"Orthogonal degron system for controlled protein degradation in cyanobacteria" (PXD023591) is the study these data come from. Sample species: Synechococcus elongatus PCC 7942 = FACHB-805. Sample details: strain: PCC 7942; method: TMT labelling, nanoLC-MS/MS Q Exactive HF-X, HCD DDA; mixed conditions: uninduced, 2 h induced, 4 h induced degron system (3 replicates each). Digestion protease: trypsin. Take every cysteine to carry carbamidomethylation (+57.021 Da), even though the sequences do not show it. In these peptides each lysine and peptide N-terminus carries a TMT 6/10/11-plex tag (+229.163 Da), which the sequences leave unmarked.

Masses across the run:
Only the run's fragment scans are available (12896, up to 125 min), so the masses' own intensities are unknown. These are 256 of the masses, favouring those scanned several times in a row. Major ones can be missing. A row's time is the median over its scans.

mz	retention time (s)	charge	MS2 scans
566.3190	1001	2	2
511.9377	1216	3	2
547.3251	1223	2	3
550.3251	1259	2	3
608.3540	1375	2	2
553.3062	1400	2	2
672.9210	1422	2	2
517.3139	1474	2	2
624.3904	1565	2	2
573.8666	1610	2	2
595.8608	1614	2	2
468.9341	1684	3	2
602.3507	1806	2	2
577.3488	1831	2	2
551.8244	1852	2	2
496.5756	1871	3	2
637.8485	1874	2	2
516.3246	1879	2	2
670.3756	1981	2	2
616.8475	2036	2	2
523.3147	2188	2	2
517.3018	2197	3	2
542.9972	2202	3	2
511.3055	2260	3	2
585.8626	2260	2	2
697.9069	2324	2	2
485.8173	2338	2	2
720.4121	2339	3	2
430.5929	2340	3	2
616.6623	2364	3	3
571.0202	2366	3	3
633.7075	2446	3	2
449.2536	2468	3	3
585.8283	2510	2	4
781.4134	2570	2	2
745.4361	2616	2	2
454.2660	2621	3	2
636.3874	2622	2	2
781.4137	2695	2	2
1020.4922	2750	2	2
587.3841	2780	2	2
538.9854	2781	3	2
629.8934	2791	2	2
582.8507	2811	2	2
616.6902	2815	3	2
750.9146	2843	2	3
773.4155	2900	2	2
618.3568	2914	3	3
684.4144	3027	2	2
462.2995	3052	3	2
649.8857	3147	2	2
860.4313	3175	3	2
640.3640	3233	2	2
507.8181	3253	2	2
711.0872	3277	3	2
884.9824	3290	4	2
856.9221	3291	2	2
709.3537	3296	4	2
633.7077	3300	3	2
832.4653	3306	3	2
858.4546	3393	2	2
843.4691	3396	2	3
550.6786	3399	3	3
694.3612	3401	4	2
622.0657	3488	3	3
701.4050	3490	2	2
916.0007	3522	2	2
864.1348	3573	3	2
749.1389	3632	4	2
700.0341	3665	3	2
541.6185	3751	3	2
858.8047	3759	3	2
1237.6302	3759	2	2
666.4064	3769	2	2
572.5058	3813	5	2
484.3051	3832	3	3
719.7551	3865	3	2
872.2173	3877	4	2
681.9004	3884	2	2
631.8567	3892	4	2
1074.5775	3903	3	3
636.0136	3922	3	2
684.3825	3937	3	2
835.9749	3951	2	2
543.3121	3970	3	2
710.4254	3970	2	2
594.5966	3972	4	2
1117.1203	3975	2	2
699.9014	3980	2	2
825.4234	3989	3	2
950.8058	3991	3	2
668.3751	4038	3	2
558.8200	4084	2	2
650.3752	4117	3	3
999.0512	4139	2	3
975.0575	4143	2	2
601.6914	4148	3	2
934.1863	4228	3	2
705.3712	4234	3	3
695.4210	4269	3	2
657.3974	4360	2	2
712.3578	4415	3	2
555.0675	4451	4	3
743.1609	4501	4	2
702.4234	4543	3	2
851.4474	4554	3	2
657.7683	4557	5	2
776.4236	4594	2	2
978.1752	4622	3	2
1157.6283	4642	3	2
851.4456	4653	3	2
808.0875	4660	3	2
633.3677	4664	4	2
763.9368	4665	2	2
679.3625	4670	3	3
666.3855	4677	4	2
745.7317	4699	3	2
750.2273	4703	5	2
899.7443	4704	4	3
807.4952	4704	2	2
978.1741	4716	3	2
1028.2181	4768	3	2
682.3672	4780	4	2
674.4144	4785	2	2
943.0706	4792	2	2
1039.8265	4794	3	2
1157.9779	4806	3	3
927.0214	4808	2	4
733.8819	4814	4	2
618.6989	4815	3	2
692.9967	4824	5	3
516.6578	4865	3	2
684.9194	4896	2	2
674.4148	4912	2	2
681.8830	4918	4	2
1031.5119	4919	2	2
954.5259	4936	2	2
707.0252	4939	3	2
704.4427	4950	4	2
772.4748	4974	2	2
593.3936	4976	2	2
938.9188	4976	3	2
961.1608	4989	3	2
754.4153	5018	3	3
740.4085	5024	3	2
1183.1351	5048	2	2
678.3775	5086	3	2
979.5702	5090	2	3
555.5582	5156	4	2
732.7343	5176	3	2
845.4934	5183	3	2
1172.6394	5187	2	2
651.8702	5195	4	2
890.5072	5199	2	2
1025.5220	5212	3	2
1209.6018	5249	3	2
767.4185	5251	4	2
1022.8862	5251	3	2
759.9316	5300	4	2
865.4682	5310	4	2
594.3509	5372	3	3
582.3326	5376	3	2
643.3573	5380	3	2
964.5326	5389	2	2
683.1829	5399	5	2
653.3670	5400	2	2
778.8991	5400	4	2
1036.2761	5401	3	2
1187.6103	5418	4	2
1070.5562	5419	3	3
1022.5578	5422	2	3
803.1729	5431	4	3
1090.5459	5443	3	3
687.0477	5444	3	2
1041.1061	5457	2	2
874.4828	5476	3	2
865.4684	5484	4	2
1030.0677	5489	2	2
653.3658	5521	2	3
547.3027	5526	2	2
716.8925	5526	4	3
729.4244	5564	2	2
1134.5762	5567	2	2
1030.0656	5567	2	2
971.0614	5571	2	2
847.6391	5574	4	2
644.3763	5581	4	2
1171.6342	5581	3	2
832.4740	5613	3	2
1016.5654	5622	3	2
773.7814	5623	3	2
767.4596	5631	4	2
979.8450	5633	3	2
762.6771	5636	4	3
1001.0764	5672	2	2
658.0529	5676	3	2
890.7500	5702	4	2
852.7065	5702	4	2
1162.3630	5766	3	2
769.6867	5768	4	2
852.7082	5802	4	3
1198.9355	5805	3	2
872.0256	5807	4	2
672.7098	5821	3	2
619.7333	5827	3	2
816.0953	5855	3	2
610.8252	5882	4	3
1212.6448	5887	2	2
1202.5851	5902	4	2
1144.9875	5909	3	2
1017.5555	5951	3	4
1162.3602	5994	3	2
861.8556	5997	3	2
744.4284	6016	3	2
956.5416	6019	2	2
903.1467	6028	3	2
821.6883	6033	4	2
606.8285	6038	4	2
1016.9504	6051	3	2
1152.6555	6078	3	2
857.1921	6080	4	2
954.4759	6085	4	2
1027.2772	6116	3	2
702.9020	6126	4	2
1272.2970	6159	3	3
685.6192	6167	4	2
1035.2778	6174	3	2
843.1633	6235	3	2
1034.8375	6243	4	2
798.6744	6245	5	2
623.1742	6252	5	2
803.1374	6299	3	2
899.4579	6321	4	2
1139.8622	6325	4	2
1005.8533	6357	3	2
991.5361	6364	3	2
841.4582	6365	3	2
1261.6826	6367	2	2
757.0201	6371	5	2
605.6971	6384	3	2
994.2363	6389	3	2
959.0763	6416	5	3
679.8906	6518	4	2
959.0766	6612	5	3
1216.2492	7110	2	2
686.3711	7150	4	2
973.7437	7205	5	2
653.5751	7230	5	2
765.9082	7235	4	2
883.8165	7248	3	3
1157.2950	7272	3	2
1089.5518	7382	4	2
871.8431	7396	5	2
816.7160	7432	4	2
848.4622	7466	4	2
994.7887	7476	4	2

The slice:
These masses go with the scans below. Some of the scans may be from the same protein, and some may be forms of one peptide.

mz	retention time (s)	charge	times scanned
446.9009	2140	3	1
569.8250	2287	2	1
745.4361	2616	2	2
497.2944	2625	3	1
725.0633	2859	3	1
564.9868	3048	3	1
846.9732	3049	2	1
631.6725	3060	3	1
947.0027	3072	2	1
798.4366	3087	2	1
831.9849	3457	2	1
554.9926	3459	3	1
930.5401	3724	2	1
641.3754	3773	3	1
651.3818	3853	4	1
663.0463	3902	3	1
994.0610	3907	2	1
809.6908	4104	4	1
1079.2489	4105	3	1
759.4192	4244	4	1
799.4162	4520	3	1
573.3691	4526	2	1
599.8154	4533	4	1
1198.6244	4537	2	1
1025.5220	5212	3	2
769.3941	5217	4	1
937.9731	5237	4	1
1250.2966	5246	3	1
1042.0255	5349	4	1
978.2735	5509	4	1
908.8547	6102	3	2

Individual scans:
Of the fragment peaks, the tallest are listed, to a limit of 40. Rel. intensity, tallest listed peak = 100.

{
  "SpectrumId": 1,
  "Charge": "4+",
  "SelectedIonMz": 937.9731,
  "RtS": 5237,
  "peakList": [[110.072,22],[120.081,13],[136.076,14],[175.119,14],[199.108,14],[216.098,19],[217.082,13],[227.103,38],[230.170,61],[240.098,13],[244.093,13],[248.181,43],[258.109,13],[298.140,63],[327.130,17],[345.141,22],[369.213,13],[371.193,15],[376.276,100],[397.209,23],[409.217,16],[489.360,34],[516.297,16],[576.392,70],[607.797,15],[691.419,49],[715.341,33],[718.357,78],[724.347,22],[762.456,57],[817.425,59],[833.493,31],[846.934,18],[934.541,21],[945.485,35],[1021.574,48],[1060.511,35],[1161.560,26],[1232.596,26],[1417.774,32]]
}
Candidate: SAQSDVQDTANTVSEQLEQAPEAVSTAADSLK
Assignment confidence: very high
Fragment assignments: PE-CO internal = 199.108, QS internal = 216.098, DT internal = 217.082, PE internal = 227.103, tag ion = 230.170, EQ-H2O internal = 240.098, QD internal = 244.093, EQ internal = 258.109, APE internal = 298.140, QDT-H2O internal = 327.130, QDT internal = 345.141, EQL internal = 371.193, y1 = 376.276, PEAV internal = 397.209, y2 = 489.360, b3 = 516.297, y3 = 576.392, y4 = 691.419, b5 = 718.357, y5 = 762.456, b6 = 817.425, y6 = 833.493, y7 = 934.541, b7 = 945.485, y8 = 1021.574, b8 = 1060.511, b9 = 1161.560, b10 = 1232.596, y12 = 1417.774

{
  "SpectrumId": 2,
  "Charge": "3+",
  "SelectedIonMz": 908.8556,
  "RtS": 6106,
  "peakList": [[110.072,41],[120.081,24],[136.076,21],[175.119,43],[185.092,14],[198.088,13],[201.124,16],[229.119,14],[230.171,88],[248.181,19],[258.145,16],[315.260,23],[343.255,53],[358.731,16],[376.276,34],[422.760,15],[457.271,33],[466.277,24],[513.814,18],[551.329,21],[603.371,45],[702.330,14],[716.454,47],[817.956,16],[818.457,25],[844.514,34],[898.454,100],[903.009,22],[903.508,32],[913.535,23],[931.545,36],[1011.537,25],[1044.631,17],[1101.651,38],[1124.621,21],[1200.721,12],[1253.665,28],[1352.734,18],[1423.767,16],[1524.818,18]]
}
Candidate: IPYLQSLGVTAVELLPVHQFDR
Assignment confidence: high
Fragment assignments: H immonium = 110.072, F immonium = 120.081, Y immonium = 136.076, y1 = 175.119, SL internal = 201.124, VE internal = 229.119, tag ion = 230.171, SLG internal = 258.145, a1 = 315.260, b1 = 343.255, b3 = 603.371, y5 = 702.330, b4 = 716.454, b5 = 844.514, y7 = 898.454, b6-H2O = 913.535, b6 = 931.545, y8 = 1011.537, b7 = 1044.631, b8 = 1101.651, y9 = 1124.621, b9 = 1200.721, y10 = 1253.665, y11 = 1352.734, y12 = 1423.767, y13 = 1524.818

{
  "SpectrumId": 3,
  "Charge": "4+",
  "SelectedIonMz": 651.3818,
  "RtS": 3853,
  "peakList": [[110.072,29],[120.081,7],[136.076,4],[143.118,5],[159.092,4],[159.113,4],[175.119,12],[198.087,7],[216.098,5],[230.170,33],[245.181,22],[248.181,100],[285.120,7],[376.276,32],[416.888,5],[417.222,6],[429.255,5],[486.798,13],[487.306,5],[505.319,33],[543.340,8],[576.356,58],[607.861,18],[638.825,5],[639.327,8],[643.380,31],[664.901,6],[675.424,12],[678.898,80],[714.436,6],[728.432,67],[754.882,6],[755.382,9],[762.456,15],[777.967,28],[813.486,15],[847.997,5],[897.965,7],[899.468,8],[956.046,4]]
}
Candidate: GAQEKLEAAVVASQSVAEK
Assignment confidence: very high
Fragment assignments: SQ-H2O internal = 198.087, SQ internal = 216.098, tag ion = 230.170, y1 = 376.276, b5 2+ = 486.798, y2-H2O = 487.306, y2 = 505.319, b6 2+ = 543.340, y3 = 576.356, b7 2+ = 607.861, b8 2+ = 643.380, y4 = 675.424, b9 2+ = 678.898, b10 2+ = 728.432, y5 = 762.456, b11 2+ = 777.967, b12 2+ = 813.486, b13-H2O 2+ = 847.997

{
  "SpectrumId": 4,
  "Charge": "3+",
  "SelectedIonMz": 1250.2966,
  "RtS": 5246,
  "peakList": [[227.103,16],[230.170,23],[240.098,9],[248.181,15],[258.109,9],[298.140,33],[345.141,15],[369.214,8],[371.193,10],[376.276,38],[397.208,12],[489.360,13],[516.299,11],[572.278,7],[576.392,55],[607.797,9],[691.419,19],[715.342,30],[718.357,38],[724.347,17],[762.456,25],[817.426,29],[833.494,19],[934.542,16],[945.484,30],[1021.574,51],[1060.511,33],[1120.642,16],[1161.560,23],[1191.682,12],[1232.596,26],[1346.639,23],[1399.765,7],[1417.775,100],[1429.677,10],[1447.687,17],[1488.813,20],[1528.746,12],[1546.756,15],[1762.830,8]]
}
The same neutral mass as scan 1, at another charge and at about the same time. Recurring here: scan 1's y2, y3, y4, y5, y6, y7, y8 and y12.
Candidate: SAQSDVQDTANTVSEQLEQAPEAVSTAADSLK
Assignment confidence: very high
Fragment assignments: PE internal = 227.103, tag ion = 230.170, EQ-H2O internal = 240.098, EQ internal = 258.109, APE internal = 298.140, QDT internal = 345.141, EQL internal = 371.193, y1 = 376.276, PEAV internal = 397.208, y2 = 489.360, b3 = 516.299, y3 = 576.392, y4 = 691.419, b5 = 718.357, y5 = 762.456, b6 = 817.426, y6 = 833.494, y7 = 934.542, b7 = 945.484, y8 = 1021.574, b8 = 1060.511, y9 = 1120.642, b9 = 1161.560, y10 = 1191.682, b10 = 1232.596, b11 = 1346.639, y12-H2O = 1399.765, y12 = 1417.775, b12-H2O = 1429.677, b12 = 1447.687, y13 = 1488.813, b13-H2O = 1528.746, b13 = 1546.756, b15 = 1762.830

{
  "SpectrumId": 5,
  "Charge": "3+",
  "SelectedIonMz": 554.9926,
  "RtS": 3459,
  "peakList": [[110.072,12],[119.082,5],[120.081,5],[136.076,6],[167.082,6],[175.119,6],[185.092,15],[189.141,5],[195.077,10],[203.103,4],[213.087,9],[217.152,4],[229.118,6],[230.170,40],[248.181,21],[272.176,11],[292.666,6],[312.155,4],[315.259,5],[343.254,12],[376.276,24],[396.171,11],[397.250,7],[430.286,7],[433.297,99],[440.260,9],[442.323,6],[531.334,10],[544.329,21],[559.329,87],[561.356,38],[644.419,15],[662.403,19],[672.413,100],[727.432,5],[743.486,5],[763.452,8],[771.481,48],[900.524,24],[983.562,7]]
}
Candidate: LSEIVETTQGK
Assignment confidence: very high
Fragment assignments: TT-H2O internal = 185.092, TT internal = 203.103, y2 2+ = 217.152, VE internal = 229.118, tag ion = 230.170, a1 = 315.259, b1 = 343.254, y1 = 376.276, b2 = 430.286, y2 = 433.297, a3 = 531.334, y3-NH3 = 544.329, b3 = 559.329, y3 = 561.356, a4 = 644.419, y4 = 662.403, b4 = 672.413, a5 = 743.486, y5 = 763.452, b5 = 771.481, b6 = 900.524, b7-H2O = 983.562

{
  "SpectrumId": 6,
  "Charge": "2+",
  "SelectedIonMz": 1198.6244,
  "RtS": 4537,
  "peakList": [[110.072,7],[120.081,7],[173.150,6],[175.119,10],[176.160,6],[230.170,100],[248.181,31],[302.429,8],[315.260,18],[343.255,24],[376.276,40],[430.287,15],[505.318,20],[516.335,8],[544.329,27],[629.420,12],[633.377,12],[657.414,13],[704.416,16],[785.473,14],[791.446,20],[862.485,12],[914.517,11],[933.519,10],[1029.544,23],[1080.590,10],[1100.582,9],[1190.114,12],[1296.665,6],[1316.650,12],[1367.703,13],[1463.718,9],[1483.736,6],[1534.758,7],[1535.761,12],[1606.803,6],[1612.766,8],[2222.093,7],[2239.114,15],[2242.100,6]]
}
Candidate: LSNLQEDASEFAASAQEK
Assignment confidence: very high
Fragment assignments: F immonium = 120.081, tag ion = 230.170, a1 = 315.260, b1 = 343.255, y1 = 376.276, b2 = 430.287, y2 = 505.318, a3 = 516.335, b3 = 544.329, a4 = 629.420, y3 = 633.377, b4 = 657.414, y4 = 704.416, b5 = 785.473, y5 = 791.446, y6 = 862.485, b6 = 914.517, y7 = 933.519, b7 = 1029.544, y8 = 1080.590, b8 = 1100.582, precursor-NH3 2+ = 1190.114, y10 = 1296.665, b10 = 1316.650, y11 = 1367.703, b11 = 1463.718, b12 = 1534.758, b12 isotope = 1535.761

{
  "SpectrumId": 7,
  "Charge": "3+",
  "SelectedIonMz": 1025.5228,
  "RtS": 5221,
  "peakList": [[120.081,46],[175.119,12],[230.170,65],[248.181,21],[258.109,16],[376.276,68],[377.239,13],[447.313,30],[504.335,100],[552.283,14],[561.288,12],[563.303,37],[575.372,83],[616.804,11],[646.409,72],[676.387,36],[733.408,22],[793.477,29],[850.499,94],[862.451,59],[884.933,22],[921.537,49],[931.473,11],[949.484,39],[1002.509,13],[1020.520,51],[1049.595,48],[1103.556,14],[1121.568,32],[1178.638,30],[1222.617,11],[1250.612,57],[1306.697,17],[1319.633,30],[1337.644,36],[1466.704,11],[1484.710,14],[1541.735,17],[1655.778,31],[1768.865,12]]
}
Candidate: FGELGESATESFGNLQEGAAGFAAGAK
Assignment confidence: very high
Fragment assignments: F immonium = 120.081, tag ion = 230.170, QE internal = 258.109, y1 = 376.276, b1 = 377.239, y2 = 447.313, y3 = 504.335, b3 = 563.303, y4 = 575.372, y5 = 646.409, b4 = 676.387, b5 = 733.408, y6 = 793.477, y7 = 850.499, b6 = 862.451, y8 = 921.537, b7-H2O = 931.473, b7 = 949.484, b8-H2O = 1002.509, b8 = 1020.520, y10 = 1049.595, b9-H2O = 1103.556, b9 = 1121.568, y11 = 1178.638, a10 = 1222.617, b10 = 1250.612, y12 = 1306.697, b11-H2O = 1319.633, b11 = 1337.644, b12-H2O = 1466.704, b12 = 1484.710, b13 = 1541.735, b14 = 1655.778, b15 = 1768.865

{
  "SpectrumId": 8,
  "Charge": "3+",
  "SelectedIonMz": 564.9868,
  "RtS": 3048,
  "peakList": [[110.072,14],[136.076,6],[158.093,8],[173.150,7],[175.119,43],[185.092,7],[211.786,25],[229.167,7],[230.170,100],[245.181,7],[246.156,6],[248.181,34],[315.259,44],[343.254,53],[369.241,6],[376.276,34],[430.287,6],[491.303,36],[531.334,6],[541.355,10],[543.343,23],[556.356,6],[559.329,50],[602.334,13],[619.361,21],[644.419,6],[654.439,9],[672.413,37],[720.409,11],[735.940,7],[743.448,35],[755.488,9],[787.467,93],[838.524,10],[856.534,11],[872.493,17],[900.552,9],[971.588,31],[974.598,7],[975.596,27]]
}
Candidate: LSEIAETTQDK
Assignment confidence: very high
Fragment assignments: tag ion = 230.170, y2 2+ = 246.156, a1 = 315.259, b1 = 343.254, y1 = 376.276, b2 = 430.287, y2 = 491.303, a3 = 531.334, b3 = 559.329, y3-NH3 = 602.334, y3 = 619.361, a4 = 644.419, b4 = 672.413, y4 = 720.409, b5 = 743.448, b6 = 872.493
Likely interfering peptide: LPTLTTVR, 2+, precursor 565.36. Ions: y1 = 175.119, b3 = 541.355, b4 = 654.439, b5 = 755.488, y7 = 787.467, b6 = 856.534

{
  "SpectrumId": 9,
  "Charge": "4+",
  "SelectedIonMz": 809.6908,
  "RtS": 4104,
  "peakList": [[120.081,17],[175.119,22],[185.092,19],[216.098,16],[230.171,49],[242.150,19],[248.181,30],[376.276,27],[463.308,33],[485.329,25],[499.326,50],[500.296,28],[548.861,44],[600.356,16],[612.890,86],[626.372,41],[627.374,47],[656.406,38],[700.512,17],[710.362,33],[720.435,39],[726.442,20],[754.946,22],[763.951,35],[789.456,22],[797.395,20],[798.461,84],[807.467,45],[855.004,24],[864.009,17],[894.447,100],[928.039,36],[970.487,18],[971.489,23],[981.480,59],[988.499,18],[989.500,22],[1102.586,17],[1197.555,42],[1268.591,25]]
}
Candidate: LKPAEVQSQSSLQLASESPSPSFFGR
Assignment confidence: very high
Fragment assignments: F immonium = 120.081, y1 = 175.119, SP internal = 185.092, QS internal = 216.098, tag ion = 230.171, LQ internal = 242.150, b5 2+ = 499.326, b6 2+ = 548.861, b7 2+ = 612.890, b8 2+ = 656.406, b2 = 700.512, y6 = 710.362, b9 2+ = 720.435, b10-H2O 2+ = 754.946, b10 2+ = 763.951, y7 = 797.395, b11-H2O 2+ = 798.461, b11 2+ = 807.467, b12-H2O 2+ = 855.004, b12 2+ = 864.009, y8 = 894.447, b13 2+ = 928.039, y9 = 981.480, y11 = 1197.555, y12 = 1268.591

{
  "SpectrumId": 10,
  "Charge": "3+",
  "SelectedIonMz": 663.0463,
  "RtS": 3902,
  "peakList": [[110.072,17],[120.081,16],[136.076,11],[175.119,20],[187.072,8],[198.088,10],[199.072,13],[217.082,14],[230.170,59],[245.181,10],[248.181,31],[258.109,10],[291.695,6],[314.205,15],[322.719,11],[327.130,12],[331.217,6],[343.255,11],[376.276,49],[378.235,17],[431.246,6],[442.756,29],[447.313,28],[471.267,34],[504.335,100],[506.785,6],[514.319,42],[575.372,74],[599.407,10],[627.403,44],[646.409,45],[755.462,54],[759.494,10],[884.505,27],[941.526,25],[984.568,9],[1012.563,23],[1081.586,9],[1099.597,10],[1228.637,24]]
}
Candidate: LGNLQEGASELAAGAK
Assignment confidence: very high
Fragment assignments: EG internal = 187.072, SE-H2O internal = 199.072, SE internal = 217.082, tag ion = 230.170, QE internal = 258.109, b1 = 343.255, y1 = 376.276, y2 = 447.313, y3 = 504.335, b3 = 514.319, y4 = 575.372, a4 = 599.407, b4 = 627.403, y5 = 646.409, b5 = 755.462, y6 = 759.494, b6 = 884.505, b7 = 941.526, a8 = 984.568, b8 = 1012.563, b9-H2O = 1081.586, b9 = 1099.597, b10 = 1228.637

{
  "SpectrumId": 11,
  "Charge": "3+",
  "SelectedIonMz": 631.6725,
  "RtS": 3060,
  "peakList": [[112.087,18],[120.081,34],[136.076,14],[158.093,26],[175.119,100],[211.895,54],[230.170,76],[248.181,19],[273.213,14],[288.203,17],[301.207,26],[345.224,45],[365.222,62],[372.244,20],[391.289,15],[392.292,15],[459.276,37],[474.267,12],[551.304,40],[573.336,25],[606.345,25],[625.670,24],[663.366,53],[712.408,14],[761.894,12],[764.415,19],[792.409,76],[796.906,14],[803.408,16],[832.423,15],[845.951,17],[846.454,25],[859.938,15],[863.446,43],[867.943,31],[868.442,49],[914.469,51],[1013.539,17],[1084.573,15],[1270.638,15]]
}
Candidate: AASFGEAVSDRVEGLR
Assignment confidence: very high
Fragment assignments: R-NH3 immonium = 112.087, F immonium = 120.081, y1-NH3 = 158.093, y1 = 175.119, tag ion = 230.170, a1 = 273.213, y2 = 288.203, b1 = 301.207, y3 = 345.224, y6 2+ = 365.222, b2 = 372.244, b3 = 459.276, y4 = 474.267, y10 2+ = 551.304, y5 = 573.336, b4 = 606.345, precursor-H2O 3+ = 625.670, b5 = 663.366, y6-NH3 = 712.408, a6 = 764.415, b6 = 792.409, y15 2+ = 796.906, b14 2+ = 803.408, b7 = 863.446, y8-NH3 = 914.469, y9-NH3 = 1013.539, y10-NH3 = 1084.573, y12-NH3 = 1270.638

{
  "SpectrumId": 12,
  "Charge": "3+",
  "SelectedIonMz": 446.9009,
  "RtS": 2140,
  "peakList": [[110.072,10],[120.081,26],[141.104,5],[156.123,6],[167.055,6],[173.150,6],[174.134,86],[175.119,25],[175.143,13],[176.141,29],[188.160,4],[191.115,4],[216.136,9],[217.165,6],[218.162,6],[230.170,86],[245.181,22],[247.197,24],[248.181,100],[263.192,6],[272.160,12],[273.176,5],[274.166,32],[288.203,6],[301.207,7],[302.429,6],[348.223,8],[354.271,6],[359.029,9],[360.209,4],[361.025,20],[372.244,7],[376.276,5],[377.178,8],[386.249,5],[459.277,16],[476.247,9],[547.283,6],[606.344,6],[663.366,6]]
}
Relative to scan 11, this peptide measures about 554.31 Da lighter. Recurring here: scan 11's b1, b2, b3, b4, b5 and y1.
Candidate: AASFGEAVSDR
Assignment confidence: very high
Fragment assignments: F immonium = 120.081, y1 = 175.119, tag ion = 230.170, b1 = 301.207, b2 = 372.244, y3 = 377.178, b3 = 459.277, y4 = 476.247, y5 = 547.283, b4 = 606.344, b5 = 663.366

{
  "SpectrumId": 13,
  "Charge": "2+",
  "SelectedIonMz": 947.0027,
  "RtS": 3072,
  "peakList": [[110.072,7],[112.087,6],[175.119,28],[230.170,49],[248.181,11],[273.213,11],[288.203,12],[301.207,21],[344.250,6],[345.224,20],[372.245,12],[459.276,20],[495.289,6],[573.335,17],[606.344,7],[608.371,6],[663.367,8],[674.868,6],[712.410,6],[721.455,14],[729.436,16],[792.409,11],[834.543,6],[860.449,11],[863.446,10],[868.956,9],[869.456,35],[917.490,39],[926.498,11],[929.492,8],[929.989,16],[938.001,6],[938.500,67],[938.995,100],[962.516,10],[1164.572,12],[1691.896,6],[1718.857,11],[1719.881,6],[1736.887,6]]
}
Same neutral mass as scan 11, in a different charge state and at about the same time. Shared peaks include that scan's b4, b5, b6, b7, y1, y2, y3 and y5.
Candidate: AASFGEAVSDRVEGLR
Assignment confidence: very high
Fragment assignments: R-NH3 immonium = 112.087, y1 = 175.119, tag ion = 230.170, a1 = 273.213, y2 = 288.203, b1 = 301.207, a2 = 344.250, y3 = 345.224, b2 = 372.245, b3 = 459.276, y5 = 573.335, b4 = 606.344, b5 = 663.367, y6-NH3 = 712.410, y6 = 729.436, b6 = 792.409, b7 = 863.446, precursor-H2O 2+ = 938.001, precursor-NH3 2+ = 938.500, precursor-NH3 2+ isotope = 938.995, b8 = 962.516, b10 = 1164.572

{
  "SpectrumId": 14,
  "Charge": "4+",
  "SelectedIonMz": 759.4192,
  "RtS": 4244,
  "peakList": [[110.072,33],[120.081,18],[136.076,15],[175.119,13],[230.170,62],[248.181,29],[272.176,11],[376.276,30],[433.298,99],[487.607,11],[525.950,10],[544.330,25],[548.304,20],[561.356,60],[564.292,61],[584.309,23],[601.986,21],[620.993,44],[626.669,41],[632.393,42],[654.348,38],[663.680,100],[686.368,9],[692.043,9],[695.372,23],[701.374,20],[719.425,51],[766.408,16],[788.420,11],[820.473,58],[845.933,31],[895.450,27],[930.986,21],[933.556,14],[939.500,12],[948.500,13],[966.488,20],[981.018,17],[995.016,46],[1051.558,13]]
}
Candidate: FGNFAEAHKDDLGQLLTSAQGK
Assignment confidence: very high
Fragment assignments: H immonium = 110.072, F immonium = 120.081, tag ion = 230.170, y1 = 376.276, y2 = 433.298, b9 3+ = 487.607, b10 3+ = 525.950, y3-NH3 = 544.330, b3 = 548.304, y3 = 561.356, b11 3+ = 564.292, b12 3+ = 601.986, b13 3+ = 620.993, y4 = 632.393, b14 3+ = 663.680, b4 = 695.372, b15 3+ = 701.374, y5 = 719.425, b5 = 766.408, b10 2+ = 788.420, y6 = 820.473, b11 2+ = 845.933, b6 = 895.450, b13 2+ = 930.986, y7 = 933.556, b7 = 966.488, b14 2+ = 995.016, b15 2+ = 1051.558

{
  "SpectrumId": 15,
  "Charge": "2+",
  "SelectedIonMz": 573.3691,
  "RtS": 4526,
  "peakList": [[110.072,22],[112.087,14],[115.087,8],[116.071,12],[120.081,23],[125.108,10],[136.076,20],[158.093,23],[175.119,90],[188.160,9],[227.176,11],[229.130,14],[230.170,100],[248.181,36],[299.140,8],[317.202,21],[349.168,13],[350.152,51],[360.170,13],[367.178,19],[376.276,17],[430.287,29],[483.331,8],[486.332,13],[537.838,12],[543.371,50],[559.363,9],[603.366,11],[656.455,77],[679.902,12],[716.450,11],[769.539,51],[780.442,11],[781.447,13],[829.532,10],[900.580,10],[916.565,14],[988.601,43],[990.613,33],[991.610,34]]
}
Candidate: SLLLLMAR
Assignment confidence: very high
Fragment assignments: R-NH3 immonium = 112.087, y1-NH3 = 158.093, y1 = 175.119, LL internal = 227.176, y2-NH3 = 229.130, tag ion = 230.170, b1 = 317.202, y3-NH3 = 360.170, b2 = 430.287, b3 = 543.371, y5 = 603.366, b4 = 656.455, y6 = 716.450, b5 = 769.539, y7 = 829.532, b6 = 900.580

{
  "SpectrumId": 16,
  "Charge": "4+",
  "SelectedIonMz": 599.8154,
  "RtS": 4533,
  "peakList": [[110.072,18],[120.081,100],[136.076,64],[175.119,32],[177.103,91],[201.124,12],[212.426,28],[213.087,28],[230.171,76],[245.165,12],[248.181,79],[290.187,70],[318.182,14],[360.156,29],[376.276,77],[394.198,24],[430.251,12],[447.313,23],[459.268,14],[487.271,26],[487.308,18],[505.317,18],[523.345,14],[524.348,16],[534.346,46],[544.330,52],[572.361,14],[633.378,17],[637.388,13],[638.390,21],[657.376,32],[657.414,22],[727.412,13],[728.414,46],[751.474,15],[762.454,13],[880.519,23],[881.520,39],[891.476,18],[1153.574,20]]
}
The same neutral mass as scan 6, in a different charge state and at about the same time. Shared peaks include that scan's b3, b4, y1, y2 and y3.
Candidate: LSNLQEDASEFAASAQEK
Assignment confidence: high
Fragment assignments: F immonium = 120.081, tag ion = 230.171, y1 = 376.276, y2-H2O = 487.308, y2 = 505.317, b3 = 544.330, y3 = 633.378, b4 = 657.414
Likely interfering peptide: AEINAYFDISAK, 3+, precursor 600.67. Ions: b2 = 430.251, y2 = 447.313, y3 = 534.346, b4 = 657.376, b5 = 728.414, y5 = 762.454, b6 = 891.476, b8 = 1153.574

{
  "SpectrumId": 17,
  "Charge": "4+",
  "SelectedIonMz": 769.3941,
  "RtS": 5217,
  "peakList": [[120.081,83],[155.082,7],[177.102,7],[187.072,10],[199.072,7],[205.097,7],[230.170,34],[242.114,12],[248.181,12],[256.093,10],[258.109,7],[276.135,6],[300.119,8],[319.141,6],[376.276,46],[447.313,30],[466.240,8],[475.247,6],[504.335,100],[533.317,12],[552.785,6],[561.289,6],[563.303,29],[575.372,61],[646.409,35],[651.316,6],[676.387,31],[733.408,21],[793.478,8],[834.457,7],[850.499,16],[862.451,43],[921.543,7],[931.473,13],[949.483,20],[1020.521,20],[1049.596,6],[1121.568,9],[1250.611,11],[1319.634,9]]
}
Same neutral mass as scan 7, in a different charge state and at about the same time. Recurring here: that scan's y2, y3, y4, y5, y6, y7, y8 and y10.
Candidate: FGELGESATESFGNLQEGAAGFAAGAK
Assignment confidence: very high
Fragment assignments: F immonium = 120.081, FG-CO internal = 177.102, GE internal = 187.072, FG internal = 205.097, tag ion = 230.170, QE internal = 258.109, AGF internal = 276.135, FGN internal = 319.141, y1 = 376.276, y2 = 447.313, y3 = 504.335, b3 = 563.303, y4 = 575.372, y5 = 646.409, b4 = 676.387, b5 = 733.408, y6 = 793.478, a6 = 834.457, y7 = 850.499, b6 = 862.451, y8 = 921.543, b7-H2O = 931.473, b7 = 949.483, b8 = 1020.521, y10 = 1049.596, b9 = 1121.568, b10 = 1250.611, b11-H2O = 1319.634

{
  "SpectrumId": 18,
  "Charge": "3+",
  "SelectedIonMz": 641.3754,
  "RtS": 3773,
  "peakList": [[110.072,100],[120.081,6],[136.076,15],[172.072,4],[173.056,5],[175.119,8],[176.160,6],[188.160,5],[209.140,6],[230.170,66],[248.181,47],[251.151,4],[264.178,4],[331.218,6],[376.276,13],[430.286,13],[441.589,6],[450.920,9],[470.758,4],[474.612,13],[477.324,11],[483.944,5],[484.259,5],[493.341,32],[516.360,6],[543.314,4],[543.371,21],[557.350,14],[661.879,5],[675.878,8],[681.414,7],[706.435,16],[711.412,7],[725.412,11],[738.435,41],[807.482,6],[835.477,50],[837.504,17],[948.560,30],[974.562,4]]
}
Candidate: TVIYELHVGGFTK
Assignment confidence: very high
Fragment assignments: H immonium = 110.072, F immonium = 120.081, Y immonium = 136.076, tag ion = 230.170, LH internal = 251.151, b1 = 331.218, y1 = 376.276, b2 = 430.286, y2 = 477.324, b7 2+ = 543.314, b3 = 543.371, y4 = 681.414, b4 = 706.435, y5 = 738.435, a5 = 807.482, b5 = 835.477, y6 = 837.504, b6 = 948.560, y7 = 974.562

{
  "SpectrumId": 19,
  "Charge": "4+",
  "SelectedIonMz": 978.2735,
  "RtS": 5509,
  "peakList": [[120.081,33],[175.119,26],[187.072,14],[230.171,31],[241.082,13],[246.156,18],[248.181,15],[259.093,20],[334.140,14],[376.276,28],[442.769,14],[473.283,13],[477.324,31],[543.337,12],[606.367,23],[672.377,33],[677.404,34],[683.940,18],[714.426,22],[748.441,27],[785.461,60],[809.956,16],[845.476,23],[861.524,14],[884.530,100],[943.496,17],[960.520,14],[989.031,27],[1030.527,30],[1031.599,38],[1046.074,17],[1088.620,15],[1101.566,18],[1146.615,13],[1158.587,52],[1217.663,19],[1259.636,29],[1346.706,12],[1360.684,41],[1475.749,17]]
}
Candidate: SVTDKATELGSAATEGLSNLQESATELAAETK
Assignment confidence: high
Fragment assignments: tag ion = 230.171, y1 = 376.276, y2 = 477.324, y3 = 606.367, y4 = 677.404, y5 = 748.441, b12 2+ = 809.956, b13 2+ = 845.476, y6 = 861.524, b15 2+ = 960.520, b16 2+ = 989.031
Likely interfering peptide: LAEEIVFGEEEVTTGASNDLQQVAR, 3+, precursor 978.84. Ions: y1 = 175.119, y2 = 246.156, y4 = 473.283, b3 = 543.337, b4 = 672.377, y6 = 714.426, b5 = 785.461, b6 = 884.530, y8 = 943.496, y9 = 1030.527, b7 = 1031.599, b8 = 1088.620, y10 = 1101.566, y11 = 1158.587, b9 = 1217.663, y12 = 1259.636, b10 = 1346.706, y13 = 1360.684, b11 = 1475.749

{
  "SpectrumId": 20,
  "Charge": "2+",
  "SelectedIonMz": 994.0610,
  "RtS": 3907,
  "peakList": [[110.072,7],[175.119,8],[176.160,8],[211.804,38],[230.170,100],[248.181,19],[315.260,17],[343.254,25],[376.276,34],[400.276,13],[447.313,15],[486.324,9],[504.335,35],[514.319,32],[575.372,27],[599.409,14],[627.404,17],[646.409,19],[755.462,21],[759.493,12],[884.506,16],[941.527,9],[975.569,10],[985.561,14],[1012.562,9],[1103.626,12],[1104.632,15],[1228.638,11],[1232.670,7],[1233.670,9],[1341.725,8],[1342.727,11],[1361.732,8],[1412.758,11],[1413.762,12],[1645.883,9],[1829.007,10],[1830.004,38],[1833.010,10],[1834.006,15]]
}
The same neutral mass as scan 10, at another charge and at about the same time. Shared peaks include that scan's b8, b10, y1, y2, y3, y4, y5 and y6.
Candidate: LGNLQEGASELAAGAK
Assignment confidence: very high
Fragment assignments: tag ion = 230.170, a1 = 315.260, b1 = 343.254, y1 = 376.276, b2 = 400.276, y2 = 447.313, a3 = 486.324, y3 = 504.335, b3 = 514.319, y4 = 575.372, a4 = 599.409, b4 = 627.404, y5 = 646.409, b5 = 755.462, y6 = 759.493, b6 = 884.506, b7 = 941.527, y8 = 975.569, precursor-NH3 2+ = 985.561, b8 = 1012.562, y10 = 1103.626, y10 isotope = 1104.632, b10 = 1228.638, y11 = 1232.670, y11 isotope = 1233.670, b11 = 1341.725, y12-H2O = 1342.727, b12 = 1412.758, b12 isotope = 1413.762

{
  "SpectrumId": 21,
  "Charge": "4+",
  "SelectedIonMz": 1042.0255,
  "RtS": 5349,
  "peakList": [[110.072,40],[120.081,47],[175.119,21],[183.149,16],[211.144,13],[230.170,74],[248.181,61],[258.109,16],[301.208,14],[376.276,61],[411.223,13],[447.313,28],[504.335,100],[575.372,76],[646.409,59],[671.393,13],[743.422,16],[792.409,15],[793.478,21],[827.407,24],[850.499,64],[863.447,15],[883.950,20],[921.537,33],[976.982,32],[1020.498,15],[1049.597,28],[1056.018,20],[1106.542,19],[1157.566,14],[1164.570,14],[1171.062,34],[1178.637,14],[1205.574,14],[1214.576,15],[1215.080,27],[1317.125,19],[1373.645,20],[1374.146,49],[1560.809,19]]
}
Compared with scan 17, the neutral mass is about 1090.53 Da heavier. Shared peaks include scan 17's y2, y3, y4, y5, y6, y7, y8 and y10.
Candidate: AASFGEAVSDRFGELGESATESFGNLQEGAAGFAAGAK
Assignment confidence: very high
Fragment assignments: F immonium = 120.081, tag ion = 230.170, QE internal = 258.109, b1 = 301.208, y1 = 376.276, y2 = 447.313, y3 = 504.335, y4 = 575.372, y5 = 646.409, b6 = 792.409, y6 = 793.478, b14 2+ = 827.407, y7 = 850.499, b7 = 863.447, b15 2+ = 883.950, y8 = 921.537, b17 2+ = 976.982, b18 2+ = 1020.498, y10 = 1049.597, b19 2+ = 1056.018, b20 2+ = 1106.542, b10 = 1164.570, b21 2+ = 1171.062, y11 = 1178.637, b22-H2O 2+ = 1205.574, b22 2+ = 1214.576, b22 2+ isotope = 1215.080, b25 2+ = 1373.645, b25 2+ isotope = 1374.146

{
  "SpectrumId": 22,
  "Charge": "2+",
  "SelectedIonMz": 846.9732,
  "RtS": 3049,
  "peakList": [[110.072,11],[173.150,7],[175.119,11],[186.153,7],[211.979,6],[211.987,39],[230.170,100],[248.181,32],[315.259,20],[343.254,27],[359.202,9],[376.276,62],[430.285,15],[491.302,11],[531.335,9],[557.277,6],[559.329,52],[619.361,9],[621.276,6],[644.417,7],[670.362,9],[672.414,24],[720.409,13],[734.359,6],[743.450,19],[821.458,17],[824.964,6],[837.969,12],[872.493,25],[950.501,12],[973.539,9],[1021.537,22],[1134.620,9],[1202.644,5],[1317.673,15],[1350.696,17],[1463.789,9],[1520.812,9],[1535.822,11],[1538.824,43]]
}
Same neutral mass as scan 8, in a different charge state and at about the same time. Recurring here: that scan's b3, b4, b5, b6, y1, y2, y3 and y4.
Candidate: LSEIAETTQDK
Assignment confidence: very high
Fragment assignments: tag ion = 230.170, a1 = 315.259, b1 = 343.254, y1 = 376.276, b2 = 430.285, y2 = 491.302, a3 = 531.335, b3 = 559.329, y3 = 619.361, a4 = 644.417, b4 = 672.414, y4 = 720.409, b5 = 743.450, y5 = 821.458, precursor-H2O 2+ = 837.969, b6 = 872.493, y6 = 950.501, b7 = 973.539, y7 = 1021.537, y8 = 1134.620, b9 = 1202.644, b10 = 1317.673, y10 = 1350.696

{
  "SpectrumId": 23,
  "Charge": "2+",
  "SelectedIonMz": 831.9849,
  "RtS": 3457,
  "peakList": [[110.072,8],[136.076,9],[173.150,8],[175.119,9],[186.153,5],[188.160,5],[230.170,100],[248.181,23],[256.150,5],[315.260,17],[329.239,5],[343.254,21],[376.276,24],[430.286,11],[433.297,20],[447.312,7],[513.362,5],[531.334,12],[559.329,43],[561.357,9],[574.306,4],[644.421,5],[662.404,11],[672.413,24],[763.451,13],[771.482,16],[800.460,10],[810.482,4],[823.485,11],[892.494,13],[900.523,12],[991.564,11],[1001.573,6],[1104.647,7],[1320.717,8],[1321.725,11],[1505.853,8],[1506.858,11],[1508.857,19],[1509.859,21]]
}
Same neutral mass as scan 5, at another charge and at about the same time. The peaks in common include scan 5's b4, b5, b6, y1, y2, y3, y4 and y5.
Candidate: LSEIVETTQGK
Assignment confidence: very high
Fragment assignments: tag ion = 230.170, a1 = 315.260, b1 = 343.254, y1 = 376.276, b2 = 430.286, y2 = 433.297, a3 = 531.334, b3 = 559.329, y3 = 561.357, a4 = 644.421, y4 = 662.404, b4 = 672.413, y5 = 763.451, b5 = 771.482, y6 = 892.494, b6 = 900.523, y7 = 991.564, b7 = 1001.573, y8 = 1104.647, y10 = 1320.717, y10 isotope = 1321.725

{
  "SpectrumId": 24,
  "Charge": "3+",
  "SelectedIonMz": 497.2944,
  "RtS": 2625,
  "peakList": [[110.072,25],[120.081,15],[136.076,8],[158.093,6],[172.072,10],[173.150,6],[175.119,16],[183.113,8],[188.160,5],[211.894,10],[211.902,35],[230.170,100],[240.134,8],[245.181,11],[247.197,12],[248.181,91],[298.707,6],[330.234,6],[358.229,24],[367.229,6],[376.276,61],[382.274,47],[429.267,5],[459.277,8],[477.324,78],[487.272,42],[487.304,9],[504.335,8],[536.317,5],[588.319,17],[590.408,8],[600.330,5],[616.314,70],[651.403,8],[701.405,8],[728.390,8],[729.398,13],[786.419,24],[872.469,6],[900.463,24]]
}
Candidate: QEELGNLTK
Assignment confidence: very high
Fragment assignments: GN internal = 172.072, tag ion = 230.170, a1 = 330.234, b1 = 358.229, y1 = 376.276, y6-NH3 2+ = 429.267, a2 = 459.277, y2 = 477.324, b2 = 487.272, a3 = 588.319, y3 = 590.408, b3 = 616.314, a4 = 701.405, b4 = 729.398, b5 = 786.419, a6 = 872.469, b6 = 900.463

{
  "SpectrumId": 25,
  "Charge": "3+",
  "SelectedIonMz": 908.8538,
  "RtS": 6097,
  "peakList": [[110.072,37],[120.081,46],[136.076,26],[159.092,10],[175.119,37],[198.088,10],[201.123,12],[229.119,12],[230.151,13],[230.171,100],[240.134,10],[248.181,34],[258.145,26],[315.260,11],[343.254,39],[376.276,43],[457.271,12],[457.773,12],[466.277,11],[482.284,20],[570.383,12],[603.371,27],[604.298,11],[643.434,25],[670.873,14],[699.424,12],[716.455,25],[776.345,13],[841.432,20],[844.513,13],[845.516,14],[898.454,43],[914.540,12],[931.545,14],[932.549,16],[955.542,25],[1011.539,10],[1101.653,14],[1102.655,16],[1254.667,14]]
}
Same precursor as scan 2 and at about the same time. The peaks in common include that scan's b3, b4, b5, b6, b8, y1, y7 and y8.
Candidate: IPYLQSLGVTAVELLPVHQFDR
Assignment confidence: high
Fragment assignments: H immonium = 110.072, F immonium = 120.081, Y immonium = 136.076, y1 = 175.119, tag ion = 230.171, SLG-H2O internal = 240.134, SLG internal = 258.145, a1 = 315.260, b1 = 343.254, b3 = 603.371, b4 = 716.455, b5 = 844.513, y7 = 898.454, b6 = 931.545, b6 isotope = 932.549, y8 = 1011.539, b8 = 1101.653, b8 isotope = 1102.655

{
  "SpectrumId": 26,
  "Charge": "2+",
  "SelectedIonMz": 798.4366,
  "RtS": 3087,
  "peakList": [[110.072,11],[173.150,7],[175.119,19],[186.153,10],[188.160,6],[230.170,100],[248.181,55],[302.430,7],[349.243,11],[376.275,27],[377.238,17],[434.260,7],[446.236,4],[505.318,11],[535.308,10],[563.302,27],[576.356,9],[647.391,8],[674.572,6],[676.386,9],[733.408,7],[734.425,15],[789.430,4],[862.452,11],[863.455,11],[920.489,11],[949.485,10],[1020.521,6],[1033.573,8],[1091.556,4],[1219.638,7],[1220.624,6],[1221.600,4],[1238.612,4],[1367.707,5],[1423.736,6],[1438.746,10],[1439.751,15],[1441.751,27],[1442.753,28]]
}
Candidate: FGELGESAAEK
Assignment confidence: very high
Fragment assignments: tag ion = 230.170, a1 = 349.243, y1 = 376.275, b1 = 377.238, b2 = 434.260, y2 = 505.318, a3 = 535.308, b3 = 563.302, y3 = 576.356, y4 = 647.391, b4 = 676.386, b5 = 733.408, y5 = 734.425, precursor-H2O 2+ = 789.430, b6 = 862.452, b6 isotope = 863.455, y7 = 920.489, b7 = 949.485, b8 = 1020.521, y8 = 1033.573, b9 = 1091.556, y10 = 1219.638

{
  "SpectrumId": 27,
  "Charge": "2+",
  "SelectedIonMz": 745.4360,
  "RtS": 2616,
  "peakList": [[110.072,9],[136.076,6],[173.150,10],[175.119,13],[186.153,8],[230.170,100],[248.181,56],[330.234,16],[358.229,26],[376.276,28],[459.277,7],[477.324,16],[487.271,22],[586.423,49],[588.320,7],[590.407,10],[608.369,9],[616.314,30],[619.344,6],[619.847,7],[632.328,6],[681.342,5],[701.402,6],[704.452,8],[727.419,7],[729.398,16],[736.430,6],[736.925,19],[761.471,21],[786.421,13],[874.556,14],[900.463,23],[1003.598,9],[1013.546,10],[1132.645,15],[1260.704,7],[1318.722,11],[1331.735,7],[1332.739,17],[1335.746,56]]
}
Same neutral mass as scan 24, in a different charge state and at about the same time. The peaks in common include that scan's b2, b3, b4, b5, b6, y1, y2 and y3.
Candidate: QEELGNLTK
Assignment confidence: very high
Fragment assignments: tag ion = 230.170, a1 = 330.234, b1 = 358.229, y1 = 376.276, a2 = 459.277, y2 = 477.324, b2 = 487.271, a3 = 588.320, y3 = 590.407, b3 = 616.314, a4 = 701.402, y4 = 704.452, b4 = 729.398, precursor-H2O 2+ = 736.430, precursor-NH3 2+ = 736.925, y5 = 761.471, b5 = 786.421, y6 = 874.556, b6 = 900.463, y7 = 1003.598, b7 = 1013.546, y8 = 1132.645

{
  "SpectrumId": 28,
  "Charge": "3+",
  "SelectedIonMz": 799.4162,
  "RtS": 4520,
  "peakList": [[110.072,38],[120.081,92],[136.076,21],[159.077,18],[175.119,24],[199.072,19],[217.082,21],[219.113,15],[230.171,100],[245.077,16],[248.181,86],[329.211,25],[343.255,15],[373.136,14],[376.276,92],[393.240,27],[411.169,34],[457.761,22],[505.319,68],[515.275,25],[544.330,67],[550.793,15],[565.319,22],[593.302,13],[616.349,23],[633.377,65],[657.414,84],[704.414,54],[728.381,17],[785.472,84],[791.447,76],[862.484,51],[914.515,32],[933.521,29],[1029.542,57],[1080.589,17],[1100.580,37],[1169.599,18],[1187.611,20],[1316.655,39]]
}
The same neutral mass as scan 16, at another charge and at about the same time. Recurring here: scan 16's b3, b4, y1, y2 and y3.
Candidate: LSNLQEDASEFAASAQEK
Assignment confidence: very high
Fragment assignments: F immonium = 120.081, AS internal = 159.077, SE-H2O internal = 199.072, SE internal = 217.082, FA internal = 219.113, tag ion = 230.171, ED internal = 245.077, b1 = 343.255, QED internal = 373.136, y1 = 376.276, y2 = 505.319, b3 = 544.330, y3-NH3 = 616.349, y3 = 633.377, b4 = 657.414, y4 = 704.414, b5 = 785.472, y5 = 791.447, y6 = 862.484, b6 = 914.515, y7 = 933.521, b7 = 1029.542, y8 = 1080.589, b8 = 1100.580, b9-H2O = 1169.599, b9 = 1187.611, b10 = 1316.655

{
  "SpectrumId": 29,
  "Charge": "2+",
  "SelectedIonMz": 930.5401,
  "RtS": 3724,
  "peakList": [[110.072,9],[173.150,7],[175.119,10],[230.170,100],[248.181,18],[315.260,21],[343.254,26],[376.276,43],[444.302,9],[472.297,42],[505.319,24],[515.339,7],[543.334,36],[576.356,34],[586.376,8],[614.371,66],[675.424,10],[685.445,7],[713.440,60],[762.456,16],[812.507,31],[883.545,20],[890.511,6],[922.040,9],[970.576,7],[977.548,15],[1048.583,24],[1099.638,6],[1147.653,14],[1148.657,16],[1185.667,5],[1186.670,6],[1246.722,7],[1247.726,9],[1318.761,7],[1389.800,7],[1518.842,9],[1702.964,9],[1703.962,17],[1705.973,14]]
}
Relative to scan 3, the neutral mass is about 742.43 Da lighter. Recurring here: scan 3's y1, y2, y3, y4 and y5.
Candidate: LEAAVVASQSVAEK
Assignment confidence: very high
Fragment assignments: tag ion = 230.170, a1 = 315.260, b1 = 343.254, y1 = 376.276, a2 = 444.302, b2 = 472.297, y2 = 505.319, a3 = 515.339, b3 = 543.334, y3 = 576.356, a4 = 586.376, b4 = 614.371, y4 = 675.424, a5 = 685.445, b5 = 713.440, y5 = 762.456, b6 = 812.507, b7 = 883.545, y6 = 890.511, precursor-NH3 2+ = 922.040, b8 = 970.576, y7 = 977.548, y8 = 1048.583, y9 = 1147.653, y9 isotope = 1148.657, b10 = 1185.667, b10 isotope = 1186.670, y10 = 1246.722, y10 isotope = 1247.726

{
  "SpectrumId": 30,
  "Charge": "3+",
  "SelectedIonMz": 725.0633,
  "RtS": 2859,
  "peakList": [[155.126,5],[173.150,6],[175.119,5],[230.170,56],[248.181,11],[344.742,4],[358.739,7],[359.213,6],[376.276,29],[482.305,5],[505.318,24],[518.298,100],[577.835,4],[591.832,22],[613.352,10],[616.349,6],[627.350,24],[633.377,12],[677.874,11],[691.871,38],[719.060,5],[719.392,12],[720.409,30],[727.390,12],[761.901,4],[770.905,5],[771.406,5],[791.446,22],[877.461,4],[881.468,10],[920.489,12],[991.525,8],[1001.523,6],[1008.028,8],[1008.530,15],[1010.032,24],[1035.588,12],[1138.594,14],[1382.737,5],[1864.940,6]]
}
Candidate: EKFGDFAEASQEK
Assignment confidence: very high
Fragment assignments: tag ion = 230.170, b2 2+ = 358.739, b1 = 359.213, y1 = 376.276, y2 = 505.318, b5 2+ = 518.298, b6 2+ = 591.832, y3-NH3 = 616.349, b7 2+ = 627.350, y3 = 633.377, b8 2+ = 691.871, precursor-H2O 3+ = 719.060, precursor-NH3 3+ = 719.392, y4 = 720.409, b9 2+ = 727.390, b10-H2O 2+ = 761.901, b10 2+ = 770.905, b10 2+ isotope = 771.406, y5 = 791.446, y6 = 920.489, y7 = 991.525, b5 = 1035.588, y8 = 1138.594, b8 = 1382.737

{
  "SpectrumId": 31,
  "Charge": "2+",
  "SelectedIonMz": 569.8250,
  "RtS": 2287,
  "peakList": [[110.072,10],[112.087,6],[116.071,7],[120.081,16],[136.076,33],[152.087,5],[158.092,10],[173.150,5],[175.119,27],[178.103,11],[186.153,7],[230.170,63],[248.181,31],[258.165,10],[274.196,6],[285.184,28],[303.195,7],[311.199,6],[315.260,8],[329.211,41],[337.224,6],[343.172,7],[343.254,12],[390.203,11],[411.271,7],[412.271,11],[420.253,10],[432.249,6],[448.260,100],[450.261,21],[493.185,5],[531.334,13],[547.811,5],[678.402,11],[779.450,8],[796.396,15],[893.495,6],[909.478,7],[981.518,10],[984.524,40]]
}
Candidate: LSTFTNAR
Assignment confidence: very high
Fragment assignments: R-NH3 immonium = 112.087, F immonium = 120.081, y1-NH3 = 158.092, y1 = 175.119, tag ion = 230.170, a1 = 315.260, y3-NH3 = 343.172, b1 = 343.254, b2-H2O = 412.271, b3 = 531.334, b4 = 678.402, b5 = 779.450, y7 = 796.396, b6 = 893.495

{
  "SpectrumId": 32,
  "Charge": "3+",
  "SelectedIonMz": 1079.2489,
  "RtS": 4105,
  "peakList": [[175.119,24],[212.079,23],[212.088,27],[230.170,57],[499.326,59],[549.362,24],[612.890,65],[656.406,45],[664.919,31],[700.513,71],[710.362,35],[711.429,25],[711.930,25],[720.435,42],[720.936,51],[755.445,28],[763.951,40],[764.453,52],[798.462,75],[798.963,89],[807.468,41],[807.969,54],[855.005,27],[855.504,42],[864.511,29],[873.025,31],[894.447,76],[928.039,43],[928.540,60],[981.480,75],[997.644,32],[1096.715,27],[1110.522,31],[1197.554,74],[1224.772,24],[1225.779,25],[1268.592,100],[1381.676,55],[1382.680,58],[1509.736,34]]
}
The same neutral mass as scan 9, at another charge and at about the same time. The peaks in common include that scan's b11 2+, b13 2+, y1, y6, y8, y9, y11 and y12.
Candidate: LKPAEVQSQSSLQLASESPSPSFFGR
Assignment confidence: very high
Fragment assignments: y1 = 175.119, tag ion = 230.170, b5 2+ = 499.326, b7 2+ = 612.890, b8 2+ = 656.406, b2 = 700.513, y6 = 710.362, b9-H2O 2+ = 711.429, b9-H2O 2+ isotope = 711.930, b9 2+ = 720.435, b9 2+ isotope = 720.936, b10-NH3 2+ = 755.445, b10 2+ = 763.951, b10 2+ isotope = 764.453, b11-H2O 2+ = 798.462, b11-H2O 2+ isotope = 798.963, b11 2+ = 807.468, b11 2+ isotope = 807.969, b12-H2O 2+ = 855.005, b12-NH3 2+ = 855.504, y8 = 894.447, b13 2+ = 928.039, b13 2+ isotope = 928.540, y9 = 981.480, b5 = 997.644, b6 = 1096.715, y10 = 1110.522, y11 = 1197.554, b7 = 1224.772, b7 isotope = 1225.779, y12 = 1268.592, y13 = 1381.676, y13 isotope = 1382.680, y14 = 1509.736

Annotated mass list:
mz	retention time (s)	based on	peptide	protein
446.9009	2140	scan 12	AASFGEAVSDR	Uncharacterized protein (Q31NE2)
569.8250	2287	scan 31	LSTFTNAR	Uncharacterized protein (Q31NE2)
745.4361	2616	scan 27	QEELGNLTK	Uncharacterized protein (Q31NE2)
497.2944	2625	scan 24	QEELGNLTK	Uncharacterized protein (Q31NE2)
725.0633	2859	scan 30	EKFGDFAEASQEK	Uncharacterized protein (Q31NE2)
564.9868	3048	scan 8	LSEIAETTQDK	Uncharacterized protein (Q31NE2)
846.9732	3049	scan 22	LSEIAETTQDK	Uncharacterized protein (Q31NE2)
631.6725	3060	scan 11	AASFGEAVSDRVEGLR	Uncharacterized protein (Q31NE2)
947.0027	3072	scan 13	AASFGEAVSDRVEGLR	Uncharacterized protein (Q31NE2)
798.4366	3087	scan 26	FGELGESAAEK	Uncharacterized protein (Q31NE2)
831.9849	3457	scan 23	LSEIVETTQGK	Uncharacterized protein (Q31NE2)
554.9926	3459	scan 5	LSEIVETTQGK	Uncharacterized protein (Q31NE2)
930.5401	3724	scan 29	LEAAVVASQSVAEK	Uncharacterized protein (Q31NE2)
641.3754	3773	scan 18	TVIYELHVGGFTK	Isoamylase, glycosyl hydrolase family 13 (Q31S51)
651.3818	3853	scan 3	GAQEKLEAAVVASQSVAEK	Uncharacterized protein (Q31NE2)
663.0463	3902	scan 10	LGNLQEGASELAAGAK	Uncharacterized protein (Q31NE2)
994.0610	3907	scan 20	LGNLQEGASELAAGAK	Uncharacterized protein (Q31NE2)
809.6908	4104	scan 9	LKPAEVQSQSSLQLASESPSPSFFGR	Uncharacterized protein (Q31NE2)
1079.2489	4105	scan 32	LKPAEVQSQSSLQLASESPSPSFFGR	Uncharacterized protein (Q31NE2)
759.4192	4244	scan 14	FGNFAEAHKDDLGQLLTSAQGK	Uncharacterized protein (Q31NE2)
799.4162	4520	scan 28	LSNLQEDASEFAASAQEK	Uncharacterized protein (Q31NE2)
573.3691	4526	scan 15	SLLLLMAR	Isoamylase, glycosyl hydrolase family 13 (Q31S51)
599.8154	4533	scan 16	LSNLQEDASEFAASAQEK	Uncharacterized protein (Q31NE2)
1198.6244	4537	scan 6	LSNLQEDASEFAASAQEK	Uncharacterized protein (Q31NE2)
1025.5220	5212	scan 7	FGELGESATESFGNLQEGAAGFAAGAK	Uncharacterized protein (Q31NE2)
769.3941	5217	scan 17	FGELGESATESFGNLQEGAAGFAAGAK	Uncharacterized protein (Q31NE2)
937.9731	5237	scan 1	SAQSDVQDTANTVSEQLEQAPEAVSTAADSLK	Uncharacterized protein (Q31NE2)
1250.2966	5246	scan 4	SAQSDVQDTANTVSEQLEQAPEAVSTAADSLK	Uncharacterized protein (Q31NE2)
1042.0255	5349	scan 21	AASFGEAVSDRFGELGESATESFGNLQEGAAGFAAGAK	Uncharacterized protein (Q31NE2)
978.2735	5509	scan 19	SVTDKATELGSAATEGLSNLQESATELAAETK	Uncharacterized protein (Q31NE2)
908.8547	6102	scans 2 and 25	IPYLQSLGVTAVELLPVHQFDR	Isoamylase, glycosyl hydrolase family 13 (Q31S51)

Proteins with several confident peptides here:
- Scans 1, 3, 4, 5, 6, 7, 8, 9, 10, 11, 12, 13, 14, 16, 17, 19, 20, 21, 22, 23, 24, 26, 27, 28, 29, 30, 31 and 32: 18 peptides of Uncharacterized protein (Synpcc7942_1397, Q31NE2). These scans cover residues 53-84, 87-186, 193-208, 222-232 and 306-428 of its 442 residues.
- Scans 2, 15, 18 and 25: 3 peptides of Isoamylase, glycosyl hydrolase family 13 (Synpcc7942_0086, Q31S51). These scans cover residues 163-175, 196-217 and 686-693 of its 694 residues.